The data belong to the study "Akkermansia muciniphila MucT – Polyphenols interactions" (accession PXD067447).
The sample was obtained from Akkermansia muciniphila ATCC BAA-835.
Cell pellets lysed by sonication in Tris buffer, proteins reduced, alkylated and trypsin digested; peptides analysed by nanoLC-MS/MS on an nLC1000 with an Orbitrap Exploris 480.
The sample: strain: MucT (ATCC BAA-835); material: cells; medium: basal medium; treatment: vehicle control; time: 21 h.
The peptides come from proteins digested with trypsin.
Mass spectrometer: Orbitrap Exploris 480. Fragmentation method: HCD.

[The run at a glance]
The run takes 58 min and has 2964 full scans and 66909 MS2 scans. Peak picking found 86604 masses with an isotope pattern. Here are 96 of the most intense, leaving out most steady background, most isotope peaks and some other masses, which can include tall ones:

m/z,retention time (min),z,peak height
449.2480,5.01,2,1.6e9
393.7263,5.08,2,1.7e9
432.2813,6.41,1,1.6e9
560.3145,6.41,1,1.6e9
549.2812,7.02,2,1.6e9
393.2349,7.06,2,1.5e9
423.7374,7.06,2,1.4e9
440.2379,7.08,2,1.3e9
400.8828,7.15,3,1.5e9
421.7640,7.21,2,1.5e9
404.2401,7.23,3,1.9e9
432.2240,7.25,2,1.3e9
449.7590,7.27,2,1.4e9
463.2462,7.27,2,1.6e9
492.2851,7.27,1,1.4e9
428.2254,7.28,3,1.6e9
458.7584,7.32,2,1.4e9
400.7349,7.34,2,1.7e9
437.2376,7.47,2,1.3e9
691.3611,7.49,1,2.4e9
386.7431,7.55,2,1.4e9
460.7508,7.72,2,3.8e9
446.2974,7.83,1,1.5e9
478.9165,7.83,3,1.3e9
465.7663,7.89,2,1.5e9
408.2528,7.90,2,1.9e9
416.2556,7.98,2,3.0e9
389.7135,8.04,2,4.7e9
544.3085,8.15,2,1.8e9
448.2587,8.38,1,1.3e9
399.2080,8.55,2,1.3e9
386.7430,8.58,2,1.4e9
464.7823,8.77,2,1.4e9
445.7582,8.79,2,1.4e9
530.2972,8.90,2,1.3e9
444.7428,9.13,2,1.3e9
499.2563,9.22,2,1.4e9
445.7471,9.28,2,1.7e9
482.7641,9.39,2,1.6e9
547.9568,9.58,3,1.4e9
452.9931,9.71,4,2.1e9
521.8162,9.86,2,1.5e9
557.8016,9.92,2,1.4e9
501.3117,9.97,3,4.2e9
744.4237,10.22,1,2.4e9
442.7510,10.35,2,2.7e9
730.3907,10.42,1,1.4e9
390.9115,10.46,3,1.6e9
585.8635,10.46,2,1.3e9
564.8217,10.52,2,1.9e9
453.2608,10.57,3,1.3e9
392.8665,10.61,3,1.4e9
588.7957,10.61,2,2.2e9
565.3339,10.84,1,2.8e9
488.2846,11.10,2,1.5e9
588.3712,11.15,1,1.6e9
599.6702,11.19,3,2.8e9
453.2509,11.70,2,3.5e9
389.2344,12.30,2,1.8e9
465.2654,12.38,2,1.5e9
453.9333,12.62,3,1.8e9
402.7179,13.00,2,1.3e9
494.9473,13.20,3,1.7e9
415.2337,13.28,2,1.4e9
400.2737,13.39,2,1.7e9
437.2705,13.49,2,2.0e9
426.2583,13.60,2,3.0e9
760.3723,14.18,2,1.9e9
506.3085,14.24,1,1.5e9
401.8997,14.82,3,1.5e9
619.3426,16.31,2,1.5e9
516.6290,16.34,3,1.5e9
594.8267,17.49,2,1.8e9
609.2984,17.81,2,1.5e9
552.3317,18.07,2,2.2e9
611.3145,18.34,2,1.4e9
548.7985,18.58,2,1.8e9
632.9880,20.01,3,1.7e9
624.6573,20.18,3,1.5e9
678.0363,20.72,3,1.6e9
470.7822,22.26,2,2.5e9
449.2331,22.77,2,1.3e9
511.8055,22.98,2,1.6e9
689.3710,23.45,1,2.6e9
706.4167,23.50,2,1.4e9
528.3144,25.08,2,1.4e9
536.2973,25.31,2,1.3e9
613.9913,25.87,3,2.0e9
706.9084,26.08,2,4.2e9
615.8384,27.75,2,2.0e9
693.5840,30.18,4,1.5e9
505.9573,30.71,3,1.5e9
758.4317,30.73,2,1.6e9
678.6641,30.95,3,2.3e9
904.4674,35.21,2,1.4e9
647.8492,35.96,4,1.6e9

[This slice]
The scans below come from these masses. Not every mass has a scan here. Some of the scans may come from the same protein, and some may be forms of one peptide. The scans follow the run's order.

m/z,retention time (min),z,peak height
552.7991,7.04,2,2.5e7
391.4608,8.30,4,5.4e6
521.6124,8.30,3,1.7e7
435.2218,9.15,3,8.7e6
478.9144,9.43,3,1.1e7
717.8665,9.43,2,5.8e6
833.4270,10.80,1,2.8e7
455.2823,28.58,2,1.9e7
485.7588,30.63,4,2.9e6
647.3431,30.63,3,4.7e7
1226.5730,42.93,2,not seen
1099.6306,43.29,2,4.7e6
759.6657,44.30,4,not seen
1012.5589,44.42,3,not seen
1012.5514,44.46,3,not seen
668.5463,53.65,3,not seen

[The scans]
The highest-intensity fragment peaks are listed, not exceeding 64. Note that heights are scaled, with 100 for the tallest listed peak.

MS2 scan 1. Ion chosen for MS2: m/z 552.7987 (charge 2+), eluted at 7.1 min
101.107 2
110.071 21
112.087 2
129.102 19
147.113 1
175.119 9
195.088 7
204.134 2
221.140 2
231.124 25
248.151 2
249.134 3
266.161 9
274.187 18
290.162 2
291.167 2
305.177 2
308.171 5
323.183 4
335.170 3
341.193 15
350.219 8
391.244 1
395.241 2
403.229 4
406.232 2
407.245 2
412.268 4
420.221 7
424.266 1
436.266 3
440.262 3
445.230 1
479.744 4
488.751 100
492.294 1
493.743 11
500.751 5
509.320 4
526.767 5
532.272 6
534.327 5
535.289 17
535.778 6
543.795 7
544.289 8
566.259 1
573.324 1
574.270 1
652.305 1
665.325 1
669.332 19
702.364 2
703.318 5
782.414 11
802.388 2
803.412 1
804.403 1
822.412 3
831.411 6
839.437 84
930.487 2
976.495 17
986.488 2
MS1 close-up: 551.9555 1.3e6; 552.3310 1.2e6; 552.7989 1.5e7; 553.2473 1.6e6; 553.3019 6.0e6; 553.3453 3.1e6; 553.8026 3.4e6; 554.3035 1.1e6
Best candidate: KHGLHEEVR
Reliability: 0.99
From: Multifunctional fusion protein (secD, B2UL50)
Identified fragments: 101.107 -> a1, 110.071 -> immonium H, 112.087 -> immonium R-NH3, 175.119 -> y1, 195.088 -> HG internal, 248.151 -> b2-H2O, 249.134 -> b2-NH3, 266.161 -> b2, 274.187 -> y2, 308.171 -> HGL internal, 323.183 -> b3, 335.170 -> y5++, 403.229 -> y3, 420.221 -> y7++, 436.266 -> b4, 445.230 -> HGLH internal, 479.744 -> y8-H2O++, 488.751 -> y8++, 532.272 -> y4, 543.795 -> prec-H2O++, 544.289 -> prec-NH3++, 573.324 -> b5, 652.305 -> y5-NH3, 669.332 -> y5, 702.364 -> b6, 782.414 -> y6, 803.412 -> a7, 822.412 -> y7-NH3, 831.411 -> b7, 839.437 -> y7, 930.487 -> b8, 976.495 -> y8

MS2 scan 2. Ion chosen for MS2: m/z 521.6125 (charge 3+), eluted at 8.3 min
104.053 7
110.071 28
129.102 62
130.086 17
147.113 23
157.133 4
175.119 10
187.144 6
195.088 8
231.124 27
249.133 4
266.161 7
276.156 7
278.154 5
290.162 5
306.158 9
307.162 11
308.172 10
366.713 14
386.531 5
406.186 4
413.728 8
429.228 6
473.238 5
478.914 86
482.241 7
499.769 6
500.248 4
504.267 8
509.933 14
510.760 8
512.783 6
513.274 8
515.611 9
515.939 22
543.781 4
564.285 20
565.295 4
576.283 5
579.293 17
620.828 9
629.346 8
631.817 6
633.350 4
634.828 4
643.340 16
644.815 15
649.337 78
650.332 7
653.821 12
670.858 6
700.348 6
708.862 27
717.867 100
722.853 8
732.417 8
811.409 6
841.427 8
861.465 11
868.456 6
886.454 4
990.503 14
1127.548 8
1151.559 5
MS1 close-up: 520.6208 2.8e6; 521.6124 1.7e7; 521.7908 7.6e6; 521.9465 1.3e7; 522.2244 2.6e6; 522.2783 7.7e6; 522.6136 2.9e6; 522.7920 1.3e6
Against scan 1, the neutral mass is about 458.23 Da heavier. Recurring here: scan 1's b2. Shifted by that mass, divided by the ion's charge: scan 1's y1 to 633.350 (y5 here), y2 to 732.417 (y6 here), y3 to 861.465 (y7 here), y4 to 990.503 (y8 here), y5++ to 564.285 (y9++ here).
Best candidate: KHGLHEEVRQAMK
Reliability: 0.99
From: Multifunctional fusion protein (secD, B2UL50)
Identified fragments: 104.053 -> immonium M, 110.071 -> immonium H, 129.102 -> y1-H2O, 130.086 -> y1-NH3, 147.113 -> y1, 195.088 -> HG internal, 249.133 -> b2-NH3, 266.161 -> b2, 278.154 -> y2, 306.158 -> b3-NH3, 308.172 -> HGL internal, 366.713 -> y6++, 478.914 -> y12+++, 513.274 -> EVRQ internal, 515.611 -> prec-H2O+++, 515.939 -> prec-NH3+++, 564.285 -> y9++, 620.828 -> y10++, 633.350 -> y5, 634.828 -> b11-NH3++, 643.340 -> b11++, 649.337 -> y11++, 700.348 -> b12-NH3++, 708.862 -> b12++, 717.867 -> y12++, 732.417 -> y6, 861.465 -> y7, 990.503 -> y8

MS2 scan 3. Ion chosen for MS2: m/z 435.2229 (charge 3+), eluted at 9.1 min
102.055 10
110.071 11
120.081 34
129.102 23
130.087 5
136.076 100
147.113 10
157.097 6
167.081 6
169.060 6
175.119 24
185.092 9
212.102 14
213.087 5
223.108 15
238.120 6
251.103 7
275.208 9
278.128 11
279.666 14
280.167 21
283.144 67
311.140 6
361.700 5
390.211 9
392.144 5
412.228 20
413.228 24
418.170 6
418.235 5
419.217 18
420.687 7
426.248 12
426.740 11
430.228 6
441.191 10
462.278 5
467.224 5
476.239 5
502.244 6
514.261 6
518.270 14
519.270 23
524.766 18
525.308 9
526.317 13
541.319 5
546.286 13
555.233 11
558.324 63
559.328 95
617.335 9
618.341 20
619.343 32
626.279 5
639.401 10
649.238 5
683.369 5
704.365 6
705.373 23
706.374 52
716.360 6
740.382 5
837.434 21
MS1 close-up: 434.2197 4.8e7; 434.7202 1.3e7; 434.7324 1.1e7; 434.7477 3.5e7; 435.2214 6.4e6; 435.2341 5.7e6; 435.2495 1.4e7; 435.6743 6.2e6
Best candidate: unknown

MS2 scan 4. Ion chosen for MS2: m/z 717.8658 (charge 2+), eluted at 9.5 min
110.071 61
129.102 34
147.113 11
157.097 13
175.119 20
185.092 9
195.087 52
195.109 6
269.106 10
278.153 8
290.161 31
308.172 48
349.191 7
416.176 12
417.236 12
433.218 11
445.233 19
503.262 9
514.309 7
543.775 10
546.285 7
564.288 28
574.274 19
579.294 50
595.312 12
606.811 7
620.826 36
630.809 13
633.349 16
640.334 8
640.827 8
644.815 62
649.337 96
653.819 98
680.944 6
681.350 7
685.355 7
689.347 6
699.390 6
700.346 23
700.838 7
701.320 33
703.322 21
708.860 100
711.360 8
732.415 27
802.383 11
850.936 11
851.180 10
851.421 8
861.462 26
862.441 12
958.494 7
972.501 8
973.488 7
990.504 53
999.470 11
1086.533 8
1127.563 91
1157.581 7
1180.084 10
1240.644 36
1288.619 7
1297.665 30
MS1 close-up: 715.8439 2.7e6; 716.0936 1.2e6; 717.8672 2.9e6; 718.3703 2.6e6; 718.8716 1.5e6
Compared with scan 2, the neutral mass is about 128.10 Da lighter. Recurring here: that scan's y2, y5, y6, y7, y8, y9++, y10++ and y11++. Moved by the same mass, divided by the ion's charge: that scan's b11++ to 579.294 (b10++ here), b12++ to 644.815 (b11++ here).
Best candidate: HGLHEEVRQAMK
Reliability: 0.99
From: Multifunctional fusion protein (secD, B2UL50)
Identified fragments: 110.071 -> immonium H, 129.102 -> y1-H2O, 147.113 -> y1, 195.087 -> b2, 278.153 -> y2, 290.161 -> b3-H2O, 308.172 -> b3, 349.191 -> y3, 417.236 -> a4, 445.233 -> b4, 543.775 -> b9++, 564.288 -> y9++, 574.274 -> b5, 579.294 -> b10++, 620.826 -> y10++, 633.349 -> y5, 640.334 -> y11-H2O++, 640.827 -> y11-NH3++, 644.815 -> b11++, 649.337 -> y11++, 703.322 -> b6, 708.860 -> prec-H2O++, 732.415 -> y6, 802.383 -> b7, 861.462 -> y7, 972.501 -> y8-H2O, 990.504 -> y8, 1127.563 -> y9, 1157.581 -> b10, 1240.644 -> y10, 1288.619 -> b11, 1297.665 -> y11

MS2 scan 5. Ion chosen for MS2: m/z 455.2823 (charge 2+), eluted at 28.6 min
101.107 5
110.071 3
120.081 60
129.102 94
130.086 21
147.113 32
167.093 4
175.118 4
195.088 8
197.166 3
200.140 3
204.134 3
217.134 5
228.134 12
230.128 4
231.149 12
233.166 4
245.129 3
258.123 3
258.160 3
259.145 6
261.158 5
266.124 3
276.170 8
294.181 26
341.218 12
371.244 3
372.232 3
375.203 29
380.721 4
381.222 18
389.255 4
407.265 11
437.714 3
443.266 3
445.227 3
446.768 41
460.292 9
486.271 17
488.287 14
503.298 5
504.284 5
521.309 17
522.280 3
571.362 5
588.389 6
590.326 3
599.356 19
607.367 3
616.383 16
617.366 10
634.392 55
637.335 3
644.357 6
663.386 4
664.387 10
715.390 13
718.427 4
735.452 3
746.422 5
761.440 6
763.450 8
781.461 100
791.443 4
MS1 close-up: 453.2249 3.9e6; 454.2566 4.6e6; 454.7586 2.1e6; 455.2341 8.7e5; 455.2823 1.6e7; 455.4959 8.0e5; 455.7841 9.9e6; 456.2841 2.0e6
Best candidate: KFLNLFK
Reliability: 0.99
From: Multifunctional fusion protein (secD, B2UL50)
Identified fragments: 101.107 -> a1, 120.081 -> immonium F, 129.102 -> y1-H2O, 130.086 -> y1-NH3, 147.113 -> y1, 200.140 -> LN-CO internal, 228.134 -> LN internal, 258.160 -> b2-H2O, 259.145 -> b2-NH3, 261.158 -> y4++, 276.170 -> b2, 294.181 -> y2, 341.218 -> LNL internal, 371.244 -> b3-H2O, 372.232 -> b3-NH3, 375.203 -> FLN internal, 389.255 -> b3, 407.265 -> y3, 446.768 -> prec-NH3++, 486.271 -> b4-NH3, 488.287 -> FLNL internal, 503.298 -> b4, 504.284 -> y4-NH3, 521.309 -> y4, 588.389 -> a5, 599.356 -> b5-NH3, 616.383 -> b5, 617.366 -> y5-NH3, 634.392 -> y5, 735.452 -> a6, 746.422 -> b6-NH3, 763.450 -> b6, 781.461 -> y6

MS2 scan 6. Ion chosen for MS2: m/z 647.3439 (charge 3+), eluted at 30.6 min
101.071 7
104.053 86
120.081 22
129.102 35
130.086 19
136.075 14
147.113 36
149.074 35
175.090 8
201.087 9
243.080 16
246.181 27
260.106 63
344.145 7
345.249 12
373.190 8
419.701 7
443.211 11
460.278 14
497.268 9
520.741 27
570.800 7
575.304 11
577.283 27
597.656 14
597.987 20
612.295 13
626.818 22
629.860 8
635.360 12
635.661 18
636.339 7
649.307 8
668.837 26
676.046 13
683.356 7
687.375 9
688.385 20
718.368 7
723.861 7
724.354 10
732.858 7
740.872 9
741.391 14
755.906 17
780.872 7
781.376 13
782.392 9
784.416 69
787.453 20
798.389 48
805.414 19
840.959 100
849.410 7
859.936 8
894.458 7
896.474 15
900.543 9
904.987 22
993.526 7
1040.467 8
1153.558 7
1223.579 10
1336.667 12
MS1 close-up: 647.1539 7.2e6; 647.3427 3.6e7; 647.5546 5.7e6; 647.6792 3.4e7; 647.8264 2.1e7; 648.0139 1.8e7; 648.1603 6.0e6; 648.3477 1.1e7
Best candidate: MQLGHDRMAIVLDDVVK
Reliability: 0.99
From: Multifunctional fusion protein (secD, B2UL50)
Identified fragments: 101.071 -> immonium Q, 104.053 -> immonium M, 129.102 -> y1-H2O, 130.086 -> y1-NH3, 147.113 -> y1, 243.080 -> b2-NH3, 246.181 -> y2, 260.106 -> b2, 344.145 -> LDD internal, 345.249 -> y3, 373.190 -> b3, 419.701 -> b7++, 443.211 -> VLDD internal, 460.278 -> y4, 520.741 -> b9++, 575.304 -> y5, 577.283 -> b10++, 626.818 -> b11++, 629.860 -> y11++, 683.356 -> b12++, 687.375 -> y12++, 688.385 -> y6, 740.872 -> b13++, 755.906 -> y13++, 784.416 -> y14++, 787.453 -> y7, 798.389 -> b14++, 840.959 -> y15++, 896.474 -> y16-NH3++, 900.543 -> y8, 904.987 -> y16++, 1040.467 -> b9, 1153.558 -> b10

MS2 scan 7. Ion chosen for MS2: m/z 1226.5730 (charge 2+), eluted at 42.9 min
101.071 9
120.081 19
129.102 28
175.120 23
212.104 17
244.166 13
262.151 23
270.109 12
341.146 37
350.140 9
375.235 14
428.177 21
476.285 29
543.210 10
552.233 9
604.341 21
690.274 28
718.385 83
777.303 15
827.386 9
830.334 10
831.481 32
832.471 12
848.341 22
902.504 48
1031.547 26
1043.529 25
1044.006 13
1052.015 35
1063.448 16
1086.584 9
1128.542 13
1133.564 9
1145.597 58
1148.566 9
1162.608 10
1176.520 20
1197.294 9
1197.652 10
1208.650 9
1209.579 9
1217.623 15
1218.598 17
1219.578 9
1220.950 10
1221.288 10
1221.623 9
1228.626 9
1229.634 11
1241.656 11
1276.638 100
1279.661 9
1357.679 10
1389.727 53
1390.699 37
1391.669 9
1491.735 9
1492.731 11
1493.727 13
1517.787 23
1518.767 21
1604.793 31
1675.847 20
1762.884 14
Best candidate: FSDPNESASQIMNEAINQTLSR
Reliability: 0.99
From: Multifunctional fusion protein (secD, B2UL50)
Identified fragments: 101.071 -> immonium Q, 120.081 -> immonium F, 175.120 -> y1, 212.104 -> PN internal, 262.151 -> y2, 341.146 -> PNE internal, 350.140 -> b3, 375.235 -> y3, 428.177 -> PNES internal, 476.285 -> y4, 604.341 -> y5, 690.274 -> b6, 718.385 -> y6, 777.303 -> b7, 830.334 -> b8-H2O, 831.481 -> y7, 848.341 -> b8, 902.504 -> y8, 1031.547 -> y9, 1052.015 -> y19++, 1063.448 -> b10, 1145.597 -> y10, 1176.520 -> b11, 1276.638 -> y11, 1389.727 -> y12, 1517.787 -> y13, 1604.793 -> y14, 1675.847 -> y15, 1762.884 -> y16

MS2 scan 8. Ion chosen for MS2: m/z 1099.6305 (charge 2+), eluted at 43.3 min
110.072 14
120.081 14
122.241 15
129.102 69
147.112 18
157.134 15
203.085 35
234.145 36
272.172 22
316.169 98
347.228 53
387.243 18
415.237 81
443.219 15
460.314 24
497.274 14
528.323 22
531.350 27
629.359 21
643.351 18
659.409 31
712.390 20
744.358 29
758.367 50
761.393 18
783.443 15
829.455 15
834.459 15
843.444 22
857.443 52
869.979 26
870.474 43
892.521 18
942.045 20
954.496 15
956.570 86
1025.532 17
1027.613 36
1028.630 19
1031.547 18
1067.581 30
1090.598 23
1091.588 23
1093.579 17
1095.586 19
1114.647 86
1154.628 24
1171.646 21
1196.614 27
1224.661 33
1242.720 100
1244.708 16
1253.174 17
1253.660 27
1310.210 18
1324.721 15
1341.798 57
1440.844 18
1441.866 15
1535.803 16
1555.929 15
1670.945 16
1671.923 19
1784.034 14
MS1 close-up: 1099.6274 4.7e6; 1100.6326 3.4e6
Best candidate: MAIVLDDVVKSAPTVQAILSK
Reliability: 0.99
From: Multifunctional fusion protein (secD, B2UL50)
Identified fragments: 129.102 -> y1-H2O, 147.112 -> y1, 203.085 -> b2, 234.145 -> y2, 316.169 -> b3, 347.228 -> y3, 387.243 -> a4, 415.237 -> b4, 460.314 -> y4, 497.274 -> PTVQA internal, 528.323 -> b5, 531.350 -> y5, 643.351 -> b6, 659.409 -> y6, 712.390 -> b14-NH3++, 758.367 -> b7, 829.455 -> a8, 834.459 -> b16++, 857.443 -> b8, 869.979 -> b17++, 870.474 -> b17++ M+1, 892.521 -> y17++, 942.045 -> y18++, 956.570 -> y9, 1027.613 -> y10, 1067.581 -> b10-NH3, 1114.647 -> y11, 1154.628 -> b11-NH3, 1171.646 -> b11, 1224.661 -> b12-H2O, 1242.720 -> y12, 1341.798 -> y13, 1555.929 -> y15, 1670.945 -> y16, 1784.034 -> y17

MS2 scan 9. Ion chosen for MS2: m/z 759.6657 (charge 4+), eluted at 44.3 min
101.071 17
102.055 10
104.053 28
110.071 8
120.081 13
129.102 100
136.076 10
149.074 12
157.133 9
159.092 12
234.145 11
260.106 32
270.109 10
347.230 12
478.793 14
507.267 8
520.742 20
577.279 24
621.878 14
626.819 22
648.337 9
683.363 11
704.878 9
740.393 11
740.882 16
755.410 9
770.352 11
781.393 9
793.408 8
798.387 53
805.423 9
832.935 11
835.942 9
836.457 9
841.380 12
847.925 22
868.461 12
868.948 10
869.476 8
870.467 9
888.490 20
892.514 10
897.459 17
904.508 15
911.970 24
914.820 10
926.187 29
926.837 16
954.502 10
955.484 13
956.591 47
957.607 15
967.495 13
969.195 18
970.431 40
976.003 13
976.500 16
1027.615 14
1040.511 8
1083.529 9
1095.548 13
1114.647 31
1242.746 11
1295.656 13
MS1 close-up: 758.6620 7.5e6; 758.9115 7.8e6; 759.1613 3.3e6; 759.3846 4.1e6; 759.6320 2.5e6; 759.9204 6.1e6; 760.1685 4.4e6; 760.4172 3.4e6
Relative to scan 8, this peptide measures about 837.39 Da heavier. Recurring here: that scan's y2, y3, y10, y11, y12 and y17++.
Best candidate: MQLGHDRMAIVLDDVVKSAPTVQAILSK
Reliability: 0.99
From: Multifunctional fusion protein (secD, B2UL50)
Identified fragments: 101.071 -> immonium Q, 104.053 -> immonium M, 110.071 -> immonium H, 129.102 -> y1-H2O, 234.145 -> y2, 260.106 -> b2, 347.230 -> y3, 478.793 -> y9++, 520.742 -> b9++, 577.279 -> b10++, 621.878 -> y12++, 626.819 -> b11++, 683.363 -> b12++, 740.882 -> b13++, 755.410 -> prec-NH3++++, 798.387 -> b14++, 847.925 -> b15++, 869.476 -> y24+++, 888.490 -> y25+++, 892.514 -> y17++, 897.459 -> b16++, 926.187 -> y26+++, 1027.615 -> y10, 1114.647 -> y11, 1242.746 -> y12

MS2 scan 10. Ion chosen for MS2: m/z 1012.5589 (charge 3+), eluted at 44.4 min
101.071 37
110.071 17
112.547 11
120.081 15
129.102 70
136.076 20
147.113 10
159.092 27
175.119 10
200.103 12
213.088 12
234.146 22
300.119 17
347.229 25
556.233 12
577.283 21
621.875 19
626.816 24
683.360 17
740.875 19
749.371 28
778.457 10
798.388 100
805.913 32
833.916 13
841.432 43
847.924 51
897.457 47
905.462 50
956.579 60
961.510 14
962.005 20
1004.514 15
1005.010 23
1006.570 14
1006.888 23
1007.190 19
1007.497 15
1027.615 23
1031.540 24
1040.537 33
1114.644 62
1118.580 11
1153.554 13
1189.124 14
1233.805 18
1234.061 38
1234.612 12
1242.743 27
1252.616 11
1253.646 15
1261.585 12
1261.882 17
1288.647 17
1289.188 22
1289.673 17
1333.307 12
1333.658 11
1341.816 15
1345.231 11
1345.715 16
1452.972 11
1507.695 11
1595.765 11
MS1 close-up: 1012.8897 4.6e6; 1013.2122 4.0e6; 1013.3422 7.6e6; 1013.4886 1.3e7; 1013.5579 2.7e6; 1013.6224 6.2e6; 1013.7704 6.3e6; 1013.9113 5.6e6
Same neutral mass as scan 9, at another charge and at about the same time. Shared peaks include that scan's b15++, b16++, y2, y3, y10, y11, y12 and y12++.
Best candidate: MQLGHDRMAIVLDDVVKSAPTVQAILSK
Reliability: 0.90
From: Multifunctional fusion protein (secD, B2UL50)
Identified fragments: 101.071 -> immonium Q, 110.071 -> immonium H, 129.102 -> y1-H2O, 147.113 -> y1, 200.103 -> QA internal, 234.146 -> y2, 347.229 -> y3, 577.283 -> b10++, 621.875 -> y12++, 626.816 -> b11++, 683.360 -> b12++, 740.875 -> b13++, 778.457 -> y15++, 798.388 -> b14++, 847.924 -> b15++, 897.457 -> b16++, 956.579 -> y9, 961.510 -> b17++, 962.005 -> b17++ M+1, 1005.010 -> b18++, 1006.888 -> prec-NH3+++, 1027.615 -> y10, 1031.540 -> b19-H2O++, 1040.537 -> b19++, 1114.644 -> y11, 1153.554 -> b10, 1189.124 -> b22++, 1234.612 -> b11-H2O, 1242.743 -> y12, 1252.616 -> b11, 1341.816 -> y13, 1595.765 -> b14

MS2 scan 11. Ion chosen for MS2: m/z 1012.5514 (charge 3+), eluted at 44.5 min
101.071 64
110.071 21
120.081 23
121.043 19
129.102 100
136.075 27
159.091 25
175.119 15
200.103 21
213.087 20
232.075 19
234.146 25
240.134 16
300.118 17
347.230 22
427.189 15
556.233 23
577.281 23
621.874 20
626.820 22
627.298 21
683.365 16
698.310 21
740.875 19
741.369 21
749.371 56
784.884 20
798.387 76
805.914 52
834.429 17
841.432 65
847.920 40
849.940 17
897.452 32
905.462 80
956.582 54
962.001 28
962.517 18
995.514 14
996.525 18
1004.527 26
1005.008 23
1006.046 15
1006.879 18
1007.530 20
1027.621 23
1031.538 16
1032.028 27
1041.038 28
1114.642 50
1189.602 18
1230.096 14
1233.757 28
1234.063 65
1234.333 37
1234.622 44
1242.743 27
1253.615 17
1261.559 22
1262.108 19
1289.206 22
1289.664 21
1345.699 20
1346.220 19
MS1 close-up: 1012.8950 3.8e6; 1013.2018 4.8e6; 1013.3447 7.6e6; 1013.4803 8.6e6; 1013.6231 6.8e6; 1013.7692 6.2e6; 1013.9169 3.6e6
Same neutral mass as scan 9, in a different charge state and at about the same time. Recurring here: that scan's b15++, b16++, y2, y3, y10, y11, y12 and y12++.
Best candidate: MQLGHDRMAIVLDDVVKSAPTVQAILSK
Reliability: 0.90
From: Multifunctional fusion protein (secD, B2UL50)
Identified fragments: 101.071 -> immonium Q, 110.071 -> immonium H, 129.102 -> y1-H2O, 234.146 -> y2, 347.230 -> y3, 577.281 -> b10++, 621.874 -> y12++, 626.820 -> b11++, 683.365 -> b12++, 740.875 -> b13++, 798.387 -> b14++, 847.920 -> b15++, 897.452 -> b16++, 956.582 -> y9, 996.525 -> b18-NH3++, 1005.008 -> b18++, 1006.879 -> prec-NH3+++, 1027.621 -> y10, 1031.538 -> b19-H2O++, 1032.028 -> b19-NH3++, 1114.642 -> y11, 1234.622 -> b11-H2O, 1242.743 -> y12

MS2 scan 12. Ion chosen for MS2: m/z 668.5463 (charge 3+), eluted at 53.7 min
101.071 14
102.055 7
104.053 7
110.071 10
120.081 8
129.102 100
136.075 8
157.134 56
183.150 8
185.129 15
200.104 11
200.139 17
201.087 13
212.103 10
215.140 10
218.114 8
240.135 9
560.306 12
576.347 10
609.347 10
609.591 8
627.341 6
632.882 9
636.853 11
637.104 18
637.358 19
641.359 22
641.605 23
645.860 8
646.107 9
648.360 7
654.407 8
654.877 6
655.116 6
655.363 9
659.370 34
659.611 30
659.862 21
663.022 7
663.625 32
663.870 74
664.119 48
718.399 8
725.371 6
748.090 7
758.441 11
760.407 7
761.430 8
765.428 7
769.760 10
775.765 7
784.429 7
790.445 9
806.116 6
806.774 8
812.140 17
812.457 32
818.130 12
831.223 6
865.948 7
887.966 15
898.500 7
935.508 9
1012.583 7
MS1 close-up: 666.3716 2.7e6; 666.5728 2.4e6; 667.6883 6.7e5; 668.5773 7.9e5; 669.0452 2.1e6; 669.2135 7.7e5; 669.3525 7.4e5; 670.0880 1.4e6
Best candidate: no reliable match

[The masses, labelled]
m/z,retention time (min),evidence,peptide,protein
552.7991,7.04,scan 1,KHGLHEEVR,secD
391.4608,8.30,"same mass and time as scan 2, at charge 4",KHGLHEEVRQAMK,secD
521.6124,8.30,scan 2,KHGLHEEVRQAMK,secD
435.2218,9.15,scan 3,not assigned,-
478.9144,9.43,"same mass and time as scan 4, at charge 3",HGLHEEVRQAMK,secD
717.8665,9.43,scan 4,HGLHEEVRQAMK,secD
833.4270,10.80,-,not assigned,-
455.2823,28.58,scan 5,KFLNLFK,secD
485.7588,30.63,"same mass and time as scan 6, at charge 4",MQLGHDRMAIVLDDVVK,secD
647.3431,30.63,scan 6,MQLGHDRMAIVLDDVVK,secD
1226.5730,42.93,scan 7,FSDPNESASQIMNEAINQTLSR,secD
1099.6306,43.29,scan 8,MAIVLDDVVKSAPTVQAILSK,secD
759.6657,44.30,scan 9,MQLGHDRMAIVLDDVVKSAPTVQAILSK,secD
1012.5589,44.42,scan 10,MQLGHDRMAIVLDDVVKSAPTVQAILSK,secD
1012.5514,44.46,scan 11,MQLGHDRMAIVLDDVVKSAPTVQAILSK,secD
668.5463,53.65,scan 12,not assigned,-

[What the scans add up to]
- Scans 1, 2, 4, 5, 6, 7, 8, 9, 10 and 11: 8 peptides of Multifunctional fusion protein (secD, B2UL50). These scans cover residues 243-270, 478-484, 702-723 and 778-790 of its 793 residues.